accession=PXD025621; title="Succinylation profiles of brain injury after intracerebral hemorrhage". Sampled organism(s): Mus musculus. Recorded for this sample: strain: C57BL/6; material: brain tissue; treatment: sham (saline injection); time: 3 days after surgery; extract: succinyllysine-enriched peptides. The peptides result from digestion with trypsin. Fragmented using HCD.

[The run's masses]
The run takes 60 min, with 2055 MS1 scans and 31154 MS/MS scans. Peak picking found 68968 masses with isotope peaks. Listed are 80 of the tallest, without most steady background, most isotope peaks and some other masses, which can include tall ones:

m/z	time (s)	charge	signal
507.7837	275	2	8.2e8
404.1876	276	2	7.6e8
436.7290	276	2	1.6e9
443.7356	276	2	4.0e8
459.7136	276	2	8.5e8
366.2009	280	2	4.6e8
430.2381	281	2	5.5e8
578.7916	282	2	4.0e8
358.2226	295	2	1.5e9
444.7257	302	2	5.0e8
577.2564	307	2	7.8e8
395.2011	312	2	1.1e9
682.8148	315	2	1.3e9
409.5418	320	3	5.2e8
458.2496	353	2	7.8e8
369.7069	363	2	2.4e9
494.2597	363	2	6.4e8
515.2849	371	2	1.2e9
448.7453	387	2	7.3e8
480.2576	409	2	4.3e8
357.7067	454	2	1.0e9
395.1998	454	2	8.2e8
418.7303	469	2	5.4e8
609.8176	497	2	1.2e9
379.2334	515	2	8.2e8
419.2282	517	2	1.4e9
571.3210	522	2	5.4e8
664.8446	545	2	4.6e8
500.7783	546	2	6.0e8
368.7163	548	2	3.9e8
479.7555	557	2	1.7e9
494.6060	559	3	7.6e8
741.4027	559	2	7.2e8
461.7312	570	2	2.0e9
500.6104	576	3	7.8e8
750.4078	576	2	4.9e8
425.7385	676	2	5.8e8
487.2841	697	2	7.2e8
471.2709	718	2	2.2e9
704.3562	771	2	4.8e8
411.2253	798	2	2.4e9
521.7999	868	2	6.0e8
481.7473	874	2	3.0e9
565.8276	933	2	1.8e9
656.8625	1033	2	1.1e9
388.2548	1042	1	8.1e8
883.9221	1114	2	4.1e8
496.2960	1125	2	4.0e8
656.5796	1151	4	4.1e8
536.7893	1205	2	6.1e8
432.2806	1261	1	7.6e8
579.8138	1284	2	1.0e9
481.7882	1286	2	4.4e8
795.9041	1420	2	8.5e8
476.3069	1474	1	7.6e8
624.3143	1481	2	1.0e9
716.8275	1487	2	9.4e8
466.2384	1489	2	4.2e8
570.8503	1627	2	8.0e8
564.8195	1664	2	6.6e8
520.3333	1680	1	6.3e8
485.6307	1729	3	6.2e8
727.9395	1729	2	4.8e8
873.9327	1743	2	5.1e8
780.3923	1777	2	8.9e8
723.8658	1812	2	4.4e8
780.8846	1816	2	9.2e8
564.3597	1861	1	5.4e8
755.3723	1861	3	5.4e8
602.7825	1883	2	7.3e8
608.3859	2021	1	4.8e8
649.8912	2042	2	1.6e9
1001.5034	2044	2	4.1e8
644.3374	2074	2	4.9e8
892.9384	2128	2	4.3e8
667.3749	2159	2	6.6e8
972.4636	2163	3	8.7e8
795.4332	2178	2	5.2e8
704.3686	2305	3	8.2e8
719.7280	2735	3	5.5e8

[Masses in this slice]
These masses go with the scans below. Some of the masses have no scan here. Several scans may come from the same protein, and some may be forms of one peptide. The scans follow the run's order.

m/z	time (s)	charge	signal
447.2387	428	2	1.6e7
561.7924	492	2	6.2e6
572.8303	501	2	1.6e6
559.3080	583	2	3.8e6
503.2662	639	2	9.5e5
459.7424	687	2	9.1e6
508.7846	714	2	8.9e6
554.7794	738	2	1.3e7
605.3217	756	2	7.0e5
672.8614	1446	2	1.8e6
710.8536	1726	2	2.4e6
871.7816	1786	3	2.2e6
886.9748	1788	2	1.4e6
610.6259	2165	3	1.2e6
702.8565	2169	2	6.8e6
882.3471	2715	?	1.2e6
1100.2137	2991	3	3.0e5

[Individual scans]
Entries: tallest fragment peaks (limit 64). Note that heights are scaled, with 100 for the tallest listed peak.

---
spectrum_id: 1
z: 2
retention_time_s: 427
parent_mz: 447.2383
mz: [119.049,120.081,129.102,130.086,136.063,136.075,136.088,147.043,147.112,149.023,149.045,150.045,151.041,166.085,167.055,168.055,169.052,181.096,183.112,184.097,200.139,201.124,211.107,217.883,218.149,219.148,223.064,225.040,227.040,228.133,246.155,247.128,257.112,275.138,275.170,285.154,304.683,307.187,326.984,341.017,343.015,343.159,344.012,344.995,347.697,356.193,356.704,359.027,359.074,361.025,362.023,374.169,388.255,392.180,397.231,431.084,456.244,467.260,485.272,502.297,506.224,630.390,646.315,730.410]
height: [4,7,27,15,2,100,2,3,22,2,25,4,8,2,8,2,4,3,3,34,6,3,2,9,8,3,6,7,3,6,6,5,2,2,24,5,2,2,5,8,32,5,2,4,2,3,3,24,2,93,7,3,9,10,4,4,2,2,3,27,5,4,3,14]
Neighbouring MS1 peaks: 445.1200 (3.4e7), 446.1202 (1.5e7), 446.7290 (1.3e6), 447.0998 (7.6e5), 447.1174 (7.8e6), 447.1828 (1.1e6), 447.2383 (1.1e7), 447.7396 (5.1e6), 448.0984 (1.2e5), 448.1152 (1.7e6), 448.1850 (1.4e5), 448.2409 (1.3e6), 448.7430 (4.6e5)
Top hit: YK[Succinyl]NIGAK (prob. 99%)
Source protein: 60 kDa heat shock protein, mitochondrial (Hspd1, P63038)
Assignments: 129.102: y1-H2O, 130.086: y1-NH3, 136.075: imm Y, 147.112: y1, 200.139: y2-H2O, 201.124: y2-NH3, 218.149: y2, 275.170: y3, 285.154: int NIG, 356.193: int NIGA, 374.169: b2-H2O, 388.255: y4, 392.180: b2, 456.244: int K[Succinyl]NI, 485.272: y5-NH3, 502.297: y5, 506.224: b3, 730.410: y6

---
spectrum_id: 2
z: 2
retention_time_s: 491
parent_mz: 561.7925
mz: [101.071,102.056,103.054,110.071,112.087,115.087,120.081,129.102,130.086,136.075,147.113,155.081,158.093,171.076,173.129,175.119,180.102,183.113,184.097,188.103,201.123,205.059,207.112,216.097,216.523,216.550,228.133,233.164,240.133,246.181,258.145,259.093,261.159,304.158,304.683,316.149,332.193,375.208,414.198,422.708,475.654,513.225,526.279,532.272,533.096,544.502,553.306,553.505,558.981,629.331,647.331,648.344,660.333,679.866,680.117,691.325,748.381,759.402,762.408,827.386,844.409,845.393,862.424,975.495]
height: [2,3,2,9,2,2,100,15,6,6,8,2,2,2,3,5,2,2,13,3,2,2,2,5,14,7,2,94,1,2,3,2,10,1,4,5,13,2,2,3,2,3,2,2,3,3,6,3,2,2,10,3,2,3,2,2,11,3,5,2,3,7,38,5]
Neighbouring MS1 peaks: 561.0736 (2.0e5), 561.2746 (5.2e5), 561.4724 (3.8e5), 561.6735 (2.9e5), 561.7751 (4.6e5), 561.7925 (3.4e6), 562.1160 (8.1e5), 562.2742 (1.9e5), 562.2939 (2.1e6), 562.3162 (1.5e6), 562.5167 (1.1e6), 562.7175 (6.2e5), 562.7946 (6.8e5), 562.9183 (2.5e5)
Top hit: FINTSK[Succinyl]GQK (prob. 90%)
Source protein: 60 kDa heat shock protein, mitochondrial (Hspd1, P63038)
Assignments: 101.071: imm Q, 120.081: imm F, 129.102: y1-H2O, 130.086: y1-NH3, 147.113: y1, 188.103: int NT-CO, 216.097: int NT, 228.133: int IN, 233.164: a2, 258.145: y2-NH3, 261.159: b2, 316.149: int SK[Succinyl], 332.193: y3, 375.208: b3, 414.198: int K[Succinyl]GQ, 422.708: y7-H2O²⁺, 629.331: y5-H2O, 647.331: y5, 748.381: y6, 844.409: y7-H2O, 845.393: y7-NH3, 862.424: y7, 975.495: y8

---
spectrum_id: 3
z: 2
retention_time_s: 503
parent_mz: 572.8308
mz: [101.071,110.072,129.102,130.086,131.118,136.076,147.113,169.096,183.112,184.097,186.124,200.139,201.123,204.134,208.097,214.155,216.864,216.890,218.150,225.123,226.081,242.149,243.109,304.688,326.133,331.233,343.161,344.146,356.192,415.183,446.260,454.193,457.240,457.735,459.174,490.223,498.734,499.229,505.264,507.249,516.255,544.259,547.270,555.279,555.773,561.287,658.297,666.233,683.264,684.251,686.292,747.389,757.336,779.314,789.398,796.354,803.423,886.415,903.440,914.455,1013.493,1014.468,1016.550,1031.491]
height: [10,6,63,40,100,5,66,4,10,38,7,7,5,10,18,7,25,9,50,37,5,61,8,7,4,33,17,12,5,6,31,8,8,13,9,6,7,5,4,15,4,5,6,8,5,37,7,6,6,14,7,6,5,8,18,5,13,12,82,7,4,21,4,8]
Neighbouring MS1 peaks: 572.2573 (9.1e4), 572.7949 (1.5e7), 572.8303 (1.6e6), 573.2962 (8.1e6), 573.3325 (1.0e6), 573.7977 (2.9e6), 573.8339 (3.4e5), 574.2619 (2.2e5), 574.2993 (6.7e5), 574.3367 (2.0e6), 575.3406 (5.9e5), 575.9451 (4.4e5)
Top hit: KGVITVK[Succinyl]DGK (prob. 90%)
Source protein: 60 kDa heat shock protein, mitochondrial (Hspd1, P63038)
Assignments: 129.102: y1-H2O, 130.086: y1-NH3, 147.113: y1, 169.096: b2-NH3, 186.124: b2, 204.134: y2, 547.270: y4, 747.389: y6, 1016.550: y9

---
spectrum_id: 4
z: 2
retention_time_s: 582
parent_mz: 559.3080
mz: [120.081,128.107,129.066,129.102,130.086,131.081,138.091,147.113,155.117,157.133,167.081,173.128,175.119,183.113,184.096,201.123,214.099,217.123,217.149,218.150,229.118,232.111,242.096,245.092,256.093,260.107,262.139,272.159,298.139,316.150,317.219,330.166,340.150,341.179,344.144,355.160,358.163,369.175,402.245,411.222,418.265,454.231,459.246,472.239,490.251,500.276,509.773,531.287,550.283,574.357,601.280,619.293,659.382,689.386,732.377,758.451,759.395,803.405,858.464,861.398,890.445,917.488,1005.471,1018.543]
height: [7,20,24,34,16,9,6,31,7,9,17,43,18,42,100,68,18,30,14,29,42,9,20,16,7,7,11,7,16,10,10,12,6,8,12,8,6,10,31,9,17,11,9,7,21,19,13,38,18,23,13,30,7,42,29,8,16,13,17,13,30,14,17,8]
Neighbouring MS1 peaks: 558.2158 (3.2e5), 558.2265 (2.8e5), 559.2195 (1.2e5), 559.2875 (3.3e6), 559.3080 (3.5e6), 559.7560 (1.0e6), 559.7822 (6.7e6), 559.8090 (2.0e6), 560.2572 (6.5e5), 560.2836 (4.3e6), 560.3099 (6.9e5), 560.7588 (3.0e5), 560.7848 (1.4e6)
Top hit: VTK[Succinyl]DGVTVAK (prob. 99%)
Source protein: 60 kDa heat shock protein, mitochondrial (Hspd1, P63038)
Assignments: 129.102: y1-H2O, 130.086: y1-NH3, 147.113: y1, 173.128: a2, 183.113: b2-H2O, 201.123: b2, 218.150: y2, 272.159: int TVA, 317.219: y3, 411.222: b3-H2O, 418.265: y4, 459.246: y8²⁺, 509.773: y9²⁺, 574.357: y6, 601.280: b5, 689.386: y7, 917.488: y8, 1018.543: y9

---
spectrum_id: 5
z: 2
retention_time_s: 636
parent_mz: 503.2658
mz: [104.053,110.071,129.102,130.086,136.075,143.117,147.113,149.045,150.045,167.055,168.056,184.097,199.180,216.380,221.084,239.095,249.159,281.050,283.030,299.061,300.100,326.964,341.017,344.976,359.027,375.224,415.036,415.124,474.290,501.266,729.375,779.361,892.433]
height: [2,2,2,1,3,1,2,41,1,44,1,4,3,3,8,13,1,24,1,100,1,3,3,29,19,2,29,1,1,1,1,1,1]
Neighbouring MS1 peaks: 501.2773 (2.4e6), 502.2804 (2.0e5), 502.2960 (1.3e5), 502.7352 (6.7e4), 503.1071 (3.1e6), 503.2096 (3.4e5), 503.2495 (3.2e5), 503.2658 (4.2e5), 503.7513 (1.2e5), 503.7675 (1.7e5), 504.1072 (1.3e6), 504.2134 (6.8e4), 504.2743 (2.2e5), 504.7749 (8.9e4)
Top hit: IISDAMK[Succinyl]K (prob. 40%); none of these (prob. 60%)
Source protein: 60 kDa heat shock protein, mitochondrial (Hspd1, P63038), if the peptide is right
Assignments: 104.053: imm M, 129.102: y1-H2O, 130.086: y1-NH3, 147.113: y1, 199.180: a2, 375.224: y2, 779.361: y6, 892.433: y7

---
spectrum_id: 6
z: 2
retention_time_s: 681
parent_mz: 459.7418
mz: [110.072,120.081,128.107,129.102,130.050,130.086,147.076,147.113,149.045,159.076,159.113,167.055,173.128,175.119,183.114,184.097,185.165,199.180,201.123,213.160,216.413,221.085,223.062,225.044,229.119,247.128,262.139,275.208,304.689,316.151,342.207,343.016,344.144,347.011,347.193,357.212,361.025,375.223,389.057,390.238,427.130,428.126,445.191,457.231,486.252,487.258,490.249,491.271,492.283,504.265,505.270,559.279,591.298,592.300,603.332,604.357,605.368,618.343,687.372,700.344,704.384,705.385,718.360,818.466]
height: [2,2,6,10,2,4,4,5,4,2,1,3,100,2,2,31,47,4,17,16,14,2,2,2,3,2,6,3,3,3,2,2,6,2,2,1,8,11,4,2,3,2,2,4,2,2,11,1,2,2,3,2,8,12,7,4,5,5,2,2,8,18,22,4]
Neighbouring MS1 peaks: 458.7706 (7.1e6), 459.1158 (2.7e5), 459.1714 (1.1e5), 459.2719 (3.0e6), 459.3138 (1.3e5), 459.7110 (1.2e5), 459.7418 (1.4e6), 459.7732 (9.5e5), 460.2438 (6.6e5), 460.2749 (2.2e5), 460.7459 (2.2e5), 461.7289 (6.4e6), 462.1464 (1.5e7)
Top hit: SIDLK[Succinyl]DK (prob. 85%); none of these (prob. 15%)
Source protein: 60 kDa heat shock protein, mitochondrial (Hspd1, P63038) (or a close relative)
Assignments: 129.102: y1-H2O, 130.086: y1-NH3, 147.113: y1, 173.128: a2, 183.114: b2-H2O, 201.123: b2, 262.139: y2, 316.151: b3, 457.231: int DLK[Succinyl], 490.249: y3, 603.332: y4, 700.344: y5-H2O, 718.360: y5

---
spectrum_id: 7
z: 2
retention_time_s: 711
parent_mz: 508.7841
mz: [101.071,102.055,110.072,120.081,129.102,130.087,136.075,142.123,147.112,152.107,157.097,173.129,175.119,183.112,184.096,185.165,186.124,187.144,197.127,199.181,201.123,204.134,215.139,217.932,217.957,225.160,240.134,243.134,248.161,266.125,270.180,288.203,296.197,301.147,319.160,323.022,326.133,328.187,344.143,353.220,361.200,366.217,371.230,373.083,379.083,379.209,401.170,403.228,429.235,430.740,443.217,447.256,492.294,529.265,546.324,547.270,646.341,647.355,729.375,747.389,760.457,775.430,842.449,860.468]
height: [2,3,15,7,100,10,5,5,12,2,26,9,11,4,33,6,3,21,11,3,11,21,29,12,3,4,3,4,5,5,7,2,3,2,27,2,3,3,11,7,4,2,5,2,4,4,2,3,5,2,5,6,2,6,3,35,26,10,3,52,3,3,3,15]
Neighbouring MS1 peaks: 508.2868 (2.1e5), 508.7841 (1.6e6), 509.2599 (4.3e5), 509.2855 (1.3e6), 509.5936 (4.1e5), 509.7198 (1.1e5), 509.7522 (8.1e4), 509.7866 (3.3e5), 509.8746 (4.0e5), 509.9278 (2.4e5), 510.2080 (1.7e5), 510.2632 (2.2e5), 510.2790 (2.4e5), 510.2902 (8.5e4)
Compared with scan 3, the neutral mass is about 128.09 Da lighter. Recurring here: scan 3's y1, y2, y4 and y6.
Top hit: GVITVK[Succinyl]DGK (prob. 99%)
Source protein: 60 kDa heat shock protein, mitochondrial (Hspd1, P63038)
Assignments: 129.102: a2, 130.087: y1-NH3, 147.112: y1, 157.097: b2, 173.129: int TV-CO, 183.112: int TV-H2O, 186.124: y2-H2O, 187.144: int IT-CO, 197.127: int IT-H2O, 201.123: int TV, 204.134: y2, 215.139: int IT, 270.180: b3, 301.147: y3-H2O, 319.160: y3, 328.187: int VK[Succinyl], 344.143: int K[Succinyl]D, 353.220: b4-H2O, 371.230: b4, 429.235: int TVK[Succinyl], 430.740: y7²⁺, 529.265: y4-H2O, 547.270: y4, 646.341: y5, 729.375: y6-H2O, 747.389: y6, 860.468: y7

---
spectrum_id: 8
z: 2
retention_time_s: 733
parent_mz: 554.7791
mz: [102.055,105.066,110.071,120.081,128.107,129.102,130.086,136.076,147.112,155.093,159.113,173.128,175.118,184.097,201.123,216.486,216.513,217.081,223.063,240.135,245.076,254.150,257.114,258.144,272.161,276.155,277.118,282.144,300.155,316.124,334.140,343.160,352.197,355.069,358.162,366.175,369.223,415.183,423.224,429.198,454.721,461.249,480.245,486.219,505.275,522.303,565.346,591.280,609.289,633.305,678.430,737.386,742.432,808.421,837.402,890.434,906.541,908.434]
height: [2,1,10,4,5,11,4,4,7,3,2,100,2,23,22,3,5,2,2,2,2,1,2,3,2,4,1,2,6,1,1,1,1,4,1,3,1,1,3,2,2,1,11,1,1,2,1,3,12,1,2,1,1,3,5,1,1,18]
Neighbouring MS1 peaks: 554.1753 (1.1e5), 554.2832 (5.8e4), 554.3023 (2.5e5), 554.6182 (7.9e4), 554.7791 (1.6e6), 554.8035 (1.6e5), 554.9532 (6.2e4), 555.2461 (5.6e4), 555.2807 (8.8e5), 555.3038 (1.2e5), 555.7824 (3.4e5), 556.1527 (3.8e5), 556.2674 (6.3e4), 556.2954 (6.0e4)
Top hit: SIAK[Succinyl]EGFEK (prob. 99%)
Source protein: 60 kDa heat shock protein, mitochondrial (Hspd1, P63038)
Assignments: 102.055: imm E, 120.081: imm F, 129.102: y1-H2O, 130.086: y1-NH3, 147.112: y1, 173.128: a2, 201.123: b2, 254.150: b3-H2O, 258.144: y2-H2O, 272.161: b3, 276.155: y2, 277.118: int FE, 300.155: int AK[Succinyl], 334.140: int EGF, 358.162: int K[Succinyl]E, 415.183: int K[Succinyl]EG, 423.224: y3, 429.198: int AK[Succinyl]E, 454.721: y7²⁺, 480.245: y4, 486.219: int AK[Succinyl]EG, 591.280: y5-H2O, 609.289: y5, 837.402: y6, 908.434: y7

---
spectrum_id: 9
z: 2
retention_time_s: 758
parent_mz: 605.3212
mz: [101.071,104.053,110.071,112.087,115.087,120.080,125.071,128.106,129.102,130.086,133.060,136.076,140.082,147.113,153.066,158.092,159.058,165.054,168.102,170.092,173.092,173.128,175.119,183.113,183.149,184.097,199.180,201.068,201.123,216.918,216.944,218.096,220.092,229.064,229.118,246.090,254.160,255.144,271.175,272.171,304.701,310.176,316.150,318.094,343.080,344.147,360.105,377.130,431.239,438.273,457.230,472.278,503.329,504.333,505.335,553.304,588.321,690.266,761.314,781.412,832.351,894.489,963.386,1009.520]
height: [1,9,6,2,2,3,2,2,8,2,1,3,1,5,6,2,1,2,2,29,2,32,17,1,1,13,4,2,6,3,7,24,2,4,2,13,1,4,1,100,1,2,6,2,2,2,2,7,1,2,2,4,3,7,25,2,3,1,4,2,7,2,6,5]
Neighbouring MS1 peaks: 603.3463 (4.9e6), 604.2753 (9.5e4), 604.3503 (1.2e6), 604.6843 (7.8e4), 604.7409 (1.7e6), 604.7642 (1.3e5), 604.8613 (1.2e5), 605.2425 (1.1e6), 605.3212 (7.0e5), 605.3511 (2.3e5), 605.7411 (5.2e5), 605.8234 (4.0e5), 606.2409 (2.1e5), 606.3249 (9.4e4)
Against scan 6, the neutral mass is about 291.16 Da heavier. Recurring here: that scan's b2, b3 and y1. Moved by the same mass: scan 6's y3 to 781.412 (y5 here), y4 to 894.489 (y6 here), y5 to 1009.520 (y7 here).
Top hit: SIDLK[Succinyl]DKYK (prob. 98%)
Source protein: 60 kDa heat shock protein, mitochondrial (Hspd1, P63038)
Assignments: 129.102: y1-H2O, 130.086: y1-NH3, 136.076: imm Y, 147.113: y1, 173.128: a2, 183.113: b2-H2O, 201.123: b2, 310.176: y2, 316.150: b3, 438.273: y3, 781.412: y5, 894.489: y6, 1009.520: y7

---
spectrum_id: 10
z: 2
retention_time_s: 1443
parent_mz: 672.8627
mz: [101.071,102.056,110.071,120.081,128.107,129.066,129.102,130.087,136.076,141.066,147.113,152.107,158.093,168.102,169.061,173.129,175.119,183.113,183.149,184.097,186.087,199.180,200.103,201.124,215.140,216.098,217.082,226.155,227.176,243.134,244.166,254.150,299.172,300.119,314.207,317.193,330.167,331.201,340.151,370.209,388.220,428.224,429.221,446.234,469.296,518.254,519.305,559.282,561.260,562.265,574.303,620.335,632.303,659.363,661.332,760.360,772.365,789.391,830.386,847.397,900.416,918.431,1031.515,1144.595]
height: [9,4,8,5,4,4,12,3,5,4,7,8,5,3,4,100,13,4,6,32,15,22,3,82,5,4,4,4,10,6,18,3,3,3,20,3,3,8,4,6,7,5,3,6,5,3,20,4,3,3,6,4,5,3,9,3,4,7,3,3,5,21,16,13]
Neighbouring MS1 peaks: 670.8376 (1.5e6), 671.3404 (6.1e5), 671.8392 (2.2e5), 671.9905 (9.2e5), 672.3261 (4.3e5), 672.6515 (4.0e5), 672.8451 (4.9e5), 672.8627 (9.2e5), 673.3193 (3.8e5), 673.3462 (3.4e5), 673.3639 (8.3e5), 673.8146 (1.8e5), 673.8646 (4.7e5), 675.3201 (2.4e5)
Top hit: TVIIEQSWGSPK (prob. 99%)
Source protein: 60 kDa heat shock protein, mitochondrial (Hspd1, P63038)
Assignments: 101.071: imm Q, 102.056: imm E, 129.102: y1-H2O, 130.087: y1-NH3, 147.113: y1, 173.129: a2, 183.113: b2-H2O, 199.180: int II-CO, 201.124: b2, 215.140: int IE-CO, 216.098: int QS, 226.155: y2-H2O, 227.176: int II, 243.134: int IE, 244.166: y2, 314.207: b3, 331.201: y3, 370.209: y4-H2O, 388.220: y4, 574.303: y5, 661.332: y6, 772.365: y7-NH3, 789.391: y7, 900.416: y8-H2O, 918.431: y8, 1031.515: y9, 1144.595: y10

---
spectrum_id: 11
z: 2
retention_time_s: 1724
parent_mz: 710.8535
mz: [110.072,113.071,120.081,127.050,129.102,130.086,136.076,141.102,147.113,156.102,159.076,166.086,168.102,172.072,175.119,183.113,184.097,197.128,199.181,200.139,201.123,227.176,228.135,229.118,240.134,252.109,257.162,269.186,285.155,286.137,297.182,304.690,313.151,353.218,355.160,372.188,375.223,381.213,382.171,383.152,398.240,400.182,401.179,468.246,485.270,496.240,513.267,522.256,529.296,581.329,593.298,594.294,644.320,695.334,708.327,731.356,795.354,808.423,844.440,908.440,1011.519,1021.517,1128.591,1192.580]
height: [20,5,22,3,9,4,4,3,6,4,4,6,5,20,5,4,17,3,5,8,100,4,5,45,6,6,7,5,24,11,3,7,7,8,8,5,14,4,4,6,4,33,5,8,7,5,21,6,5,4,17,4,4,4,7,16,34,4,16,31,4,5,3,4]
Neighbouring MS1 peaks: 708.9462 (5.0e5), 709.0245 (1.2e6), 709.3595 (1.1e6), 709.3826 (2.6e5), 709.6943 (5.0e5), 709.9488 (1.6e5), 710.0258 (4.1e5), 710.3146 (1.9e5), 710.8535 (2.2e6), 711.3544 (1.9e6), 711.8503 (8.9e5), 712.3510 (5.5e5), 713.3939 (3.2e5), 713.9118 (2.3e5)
Top hit: DIGNIISDAM[Oxidation]K[Succinyl]K (prob. 99%)
Source protein: 60 kDa heat shock protein, mitochondrial (Hspd1, P63038)
Assignments: 129.102: y1-H2O, 130.086: y1-NH3, 147.113: y1, 172.072: int GN, 199.181: int II-CO, 200.139: int NI-CO, 201.123: a2, 227.176: int II, 228.135: int NI, 229.118: b2, 285.155: int IGN, 286.137: b3, 372.188: a4, 375.223: y2, 382.171: b4-H2O, 383.152: b4-NH3, 398.240: int IGNI, 400.182: b4, 485.270: a5, 496.240: b5-NH3, 513.267: b5, 522.256: y3, 529.296: y4-CH4SO, 593.298: y4, 644.320: y5-CH4SO, 708.327: y5, 731.356: y6-CH4SO, 795.354: y6, 844.440: y7-CH4SO, 908.440: y7, 1021.517: y8, 1128.591: y10-CH4SO, 1192.580: y10

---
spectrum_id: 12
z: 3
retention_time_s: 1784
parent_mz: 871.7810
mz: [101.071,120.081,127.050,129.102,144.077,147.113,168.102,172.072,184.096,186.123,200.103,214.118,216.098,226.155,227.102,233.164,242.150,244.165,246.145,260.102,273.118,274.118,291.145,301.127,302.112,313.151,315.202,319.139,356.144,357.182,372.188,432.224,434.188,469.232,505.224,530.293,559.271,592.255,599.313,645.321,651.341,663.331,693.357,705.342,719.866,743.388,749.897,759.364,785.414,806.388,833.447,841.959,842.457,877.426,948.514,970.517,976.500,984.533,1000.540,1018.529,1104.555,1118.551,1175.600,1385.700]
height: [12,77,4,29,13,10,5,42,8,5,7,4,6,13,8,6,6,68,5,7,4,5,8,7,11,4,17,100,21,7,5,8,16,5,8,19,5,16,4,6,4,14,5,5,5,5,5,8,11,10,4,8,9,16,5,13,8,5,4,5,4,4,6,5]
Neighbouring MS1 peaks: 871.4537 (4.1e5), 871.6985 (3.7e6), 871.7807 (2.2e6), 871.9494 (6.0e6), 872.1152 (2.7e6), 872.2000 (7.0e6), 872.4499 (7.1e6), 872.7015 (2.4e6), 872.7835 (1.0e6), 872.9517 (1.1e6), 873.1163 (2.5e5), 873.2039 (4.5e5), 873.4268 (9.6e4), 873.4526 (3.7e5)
Top hit: unknown

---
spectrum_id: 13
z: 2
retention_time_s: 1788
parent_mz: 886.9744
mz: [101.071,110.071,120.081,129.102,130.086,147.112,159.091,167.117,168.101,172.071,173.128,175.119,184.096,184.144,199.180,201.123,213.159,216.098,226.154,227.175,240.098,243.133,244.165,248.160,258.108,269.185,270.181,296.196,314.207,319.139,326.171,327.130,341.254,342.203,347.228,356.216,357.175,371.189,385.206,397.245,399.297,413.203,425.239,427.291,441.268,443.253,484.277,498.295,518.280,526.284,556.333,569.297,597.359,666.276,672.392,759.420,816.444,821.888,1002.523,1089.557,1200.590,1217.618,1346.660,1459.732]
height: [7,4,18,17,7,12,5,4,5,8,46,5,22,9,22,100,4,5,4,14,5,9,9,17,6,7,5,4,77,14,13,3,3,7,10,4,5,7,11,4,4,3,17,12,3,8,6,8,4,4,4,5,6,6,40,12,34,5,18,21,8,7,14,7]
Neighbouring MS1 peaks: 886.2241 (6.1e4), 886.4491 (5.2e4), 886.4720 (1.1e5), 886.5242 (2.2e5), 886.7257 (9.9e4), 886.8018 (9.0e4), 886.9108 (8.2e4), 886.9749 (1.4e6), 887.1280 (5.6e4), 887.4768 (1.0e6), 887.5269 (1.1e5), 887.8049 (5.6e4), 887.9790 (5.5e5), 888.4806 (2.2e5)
Compared with scan 10, this peptide measures about 428.22 Da heavier. The peaks in common include scan 10's b2, b3 and y1. Shifted by that mass: that scan's y2 to 672.392 (y5 here), y3 to 759.420 (y6 here), y4 to 816.444 (y7 here), y5 to 1002.523 (y8 here), y6 to 1089.557 (y9 here).
Top hit: TVIIEQSWGSPK[Succinyl]VTK (prob. 99%)
Source protein: 60 kDa heat shock protein, mitochondrial (Hspd1, P63038)
Assignments: 101.071: imm Q, 129.102: y1-H2O, 130.086: y1-NH3, 147.112: y1, 159.091: imm W, 173.128: a2, 199.180: int II-CO, 201.123: b2, 213.159: int VI, 216.098: int QS, 227.175: int II, 240.098: int EQ-H2O, 243.133: int IE, 248.160: y2, 258.108: int EQ, 296.196: b3-H2O, 314.207: b3, 326.171: int PK[Succinyl], 347.228: y3, 356.216: int IIE, 371.189: int IEQ, 399.297: a4, 413.203: int SPK[Succinyl], 425.239: int PK[Succinyl]V, 427.291: b4, 484.277: int IIEQ, 526.284: int PK[Succinyl]VT, 556.333: b5, 672.392: y5, 759.420: y6, 816.444: y7, 1002.523: y8, 1089.557: y9, 1200.590: y10-NH3, 1217.618: y10, 1346.660: y11, 1459.732: y12

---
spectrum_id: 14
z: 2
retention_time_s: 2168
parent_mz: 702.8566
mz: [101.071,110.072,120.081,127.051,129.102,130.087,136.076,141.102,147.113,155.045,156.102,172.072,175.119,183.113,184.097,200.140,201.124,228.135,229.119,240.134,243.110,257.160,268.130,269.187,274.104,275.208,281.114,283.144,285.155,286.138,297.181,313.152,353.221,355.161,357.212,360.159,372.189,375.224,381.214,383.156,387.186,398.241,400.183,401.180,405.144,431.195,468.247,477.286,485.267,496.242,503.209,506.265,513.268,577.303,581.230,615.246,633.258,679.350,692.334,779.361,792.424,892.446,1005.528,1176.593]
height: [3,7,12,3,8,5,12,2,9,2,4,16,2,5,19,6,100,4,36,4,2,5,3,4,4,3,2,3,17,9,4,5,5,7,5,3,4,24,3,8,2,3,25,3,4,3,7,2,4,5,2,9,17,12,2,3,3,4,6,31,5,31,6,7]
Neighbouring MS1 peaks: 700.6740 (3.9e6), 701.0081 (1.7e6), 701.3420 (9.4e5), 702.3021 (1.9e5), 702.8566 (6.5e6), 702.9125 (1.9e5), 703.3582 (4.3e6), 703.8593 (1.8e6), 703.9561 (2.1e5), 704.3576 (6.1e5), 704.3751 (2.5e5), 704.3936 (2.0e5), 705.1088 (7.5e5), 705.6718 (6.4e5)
Relative to scan 11, the neutral mass is about 15.99 Da lighter. Recurring here: that scan's b2, b3, b4, b5, y1 and y2. Shifted by that mass: that scan's y3 to 506.265, y4 to 577.303, y5 to 692.334, y6 to 779.361, y7 to 892.446.
Top hit: DIGNIISDAMK[Succinyl]K (prob. 99%)
Source protein: 60 kDa heat shock protein, mitochondrial (Hspd1, P63038)
Assignments: 129.102: y1-H2O, 130.087: y1-NH3, 147.113: y1, 172.072: int GN, 200.140: int NI-CO, 201.124: a2, 228.135: int NI, 229.119: b2, 268.130: b3-H2O, 274.104: int SDA, 285.155: int IGN, 286.138: b3, 357.212: y2-H2O, 360.159: int MK[Succinyl], 372.189: a4, 375.224: y2, 383.156: b4-NH3, 387.186: int ISDA, 398.241: int IGNI, 400.183: b4, 405.144: int SDAM, 431.195: int AMK[Succinyl], 496.242: b5-NH3, 506.265: y3, 513.268: b5, 577.303: y4, 692.334: y5, 779.361: y6, 892.446: y7, 1005.528: y8, 1176.593: y10

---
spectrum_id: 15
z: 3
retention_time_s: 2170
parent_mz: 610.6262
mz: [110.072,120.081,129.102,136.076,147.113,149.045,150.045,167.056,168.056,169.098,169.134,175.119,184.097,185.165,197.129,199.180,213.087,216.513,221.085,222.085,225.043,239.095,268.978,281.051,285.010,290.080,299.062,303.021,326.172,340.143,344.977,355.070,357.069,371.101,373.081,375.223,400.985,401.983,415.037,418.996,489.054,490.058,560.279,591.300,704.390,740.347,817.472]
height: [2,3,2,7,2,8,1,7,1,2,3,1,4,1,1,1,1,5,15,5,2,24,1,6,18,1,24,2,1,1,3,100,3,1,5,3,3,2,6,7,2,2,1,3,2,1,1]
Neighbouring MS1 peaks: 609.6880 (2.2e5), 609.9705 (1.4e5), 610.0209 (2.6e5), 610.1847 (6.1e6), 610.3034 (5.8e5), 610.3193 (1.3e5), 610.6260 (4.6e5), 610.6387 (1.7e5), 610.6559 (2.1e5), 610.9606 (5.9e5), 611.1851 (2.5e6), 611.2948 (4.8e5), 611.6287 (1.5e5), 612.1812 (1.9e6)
Top hit: C[Carbamidomethyl]EFQDAYVLLSEK[Succinyl]K (prob. 85%); none of these (prob. 15%)
Source protein: 60 kDa heat shock protein, mitochondrial (Hspd1, P63038)
Assignments: 120.081: imm F, 129.102: y1-H2O, 136.076: imm Y, 147.113: y1, 290.080: b2, 375.223: y2, 591.300: y4, 704.390: y5, 817.472: y6

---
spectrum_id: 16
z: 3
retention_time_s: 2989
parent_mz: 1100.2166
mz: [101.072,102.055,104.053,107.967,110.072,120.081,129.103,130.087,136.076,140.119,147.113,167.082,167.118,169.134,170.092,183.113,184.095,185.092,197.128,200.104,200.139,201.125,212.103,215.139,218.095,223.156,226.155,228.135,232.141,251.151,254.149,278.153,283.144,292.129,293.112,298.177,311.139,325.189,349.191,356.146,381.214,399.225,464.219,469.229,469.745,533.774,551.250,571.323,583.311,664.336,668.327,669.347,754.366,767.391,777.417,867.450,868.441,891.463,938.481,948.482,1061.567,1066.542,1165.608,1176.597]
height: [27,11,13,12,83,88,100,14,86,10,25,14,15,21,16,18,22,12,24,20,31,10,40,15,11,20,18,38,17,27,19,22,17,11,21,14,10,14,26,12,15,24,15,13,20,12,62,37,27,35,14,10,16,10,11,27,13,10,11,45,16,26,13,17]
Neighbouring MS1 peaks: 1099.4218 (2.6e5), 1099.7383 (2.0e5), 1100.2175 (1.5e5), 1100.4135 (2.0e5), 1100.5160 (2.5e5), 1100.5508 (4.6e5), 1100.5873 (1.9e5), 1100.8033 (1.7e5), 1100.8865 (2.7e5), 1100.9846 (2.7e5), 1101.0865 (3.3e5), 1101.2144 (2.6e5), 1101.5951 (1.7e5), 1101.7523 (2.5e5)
Top hit: PVTTPEEIAQVATISANGDK[Succinyl]DIGNIISDAMK (prob. 90%)
Source protein: 60 kDa heat shock protein, mitochondrial (Hspd1, P63038)
Assignments: 101.072: imm Q, 102.055: imm E, 104.053: imm M, 129.103: y1-H2O, 130.087: y1-NH3, 147.113: y1, 169.134: a2, 197.128: b2, 278.153: y2, 298.177: b3, 349.191: y3, 356.146: int PEE, 381.214: b4-H2O, 399.225: b4, 464.219: y4, 469.229: int PEEI, 551.250: y5, 664.336: y6, 668.327: int PEEIAQ, 754.366: b7, 777.417: y7, 867.450: b8, 891.463: y8, 938.481: b9, 948.482: y9, 1061.567: y10, 1066.542: b10, 1165.608: b11, 1176.597: y11

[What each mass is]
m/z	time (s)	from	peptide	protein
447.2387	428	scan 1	YK[Succinyl]NIGAK	Hspd1
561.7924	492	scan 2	FINTSK[Succinyl]GQK	Hspd1
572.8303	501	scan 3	KGVITVK[Succinyl]DGK	Hspd1
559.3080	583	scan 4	VTK[Succinyl]DGVTVAK	Hspd1
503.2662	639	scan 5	IISDAMK[Succinyl]K (only a guess)	Hspd1, if the peptide is right
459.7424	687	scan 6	SIDLK[Succinyl]DK	Hspd1 (or a close relative)
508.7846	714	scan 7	GVITVK[Succinyl]DGK	Hspd1
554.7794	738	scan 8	SIAK[Succinyl]EGFEK	Hspd1
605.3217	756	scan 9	SIDLK[Succinyl]DKYK	Hspd1
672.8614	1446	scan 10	TVIIEQSWGSPK	Hspd1
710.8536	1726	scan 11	DIGNIISDAM[Oxidation]K[Succinyl]K	Hspd1
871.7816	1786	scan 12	not assigned	-
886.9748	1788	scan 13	TVIIEQSWGSPK[Succinyl]VTK	Hspd1
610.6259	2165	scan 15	C[Carbamidomethyl]EFQDAYVLLSEK[Succinyl]K	Hspd1
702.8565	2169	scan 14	DIGNIISDAMK[Succinyl]K	Hspd1
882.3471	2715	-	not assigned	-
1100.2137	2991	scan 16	PVTTPEEIAQVATISANGDK[Succinyl]DIGNIISDAMK	Hspd1

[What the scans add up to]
- Scans 1, 2, 3, 4, 6, 7, 8, 9, 10, 11, 13, 14, 15 and 16: 13 peptides of 60 kDa heat shock protein, mitochondrial (Hspd1, P63038). These scans cover residues 61-96, 122-130, 161-192, 196-205 and 228-250 of its 573 residues. 1 of the peptides could also come from a close relative. Scan 5 may belong here too.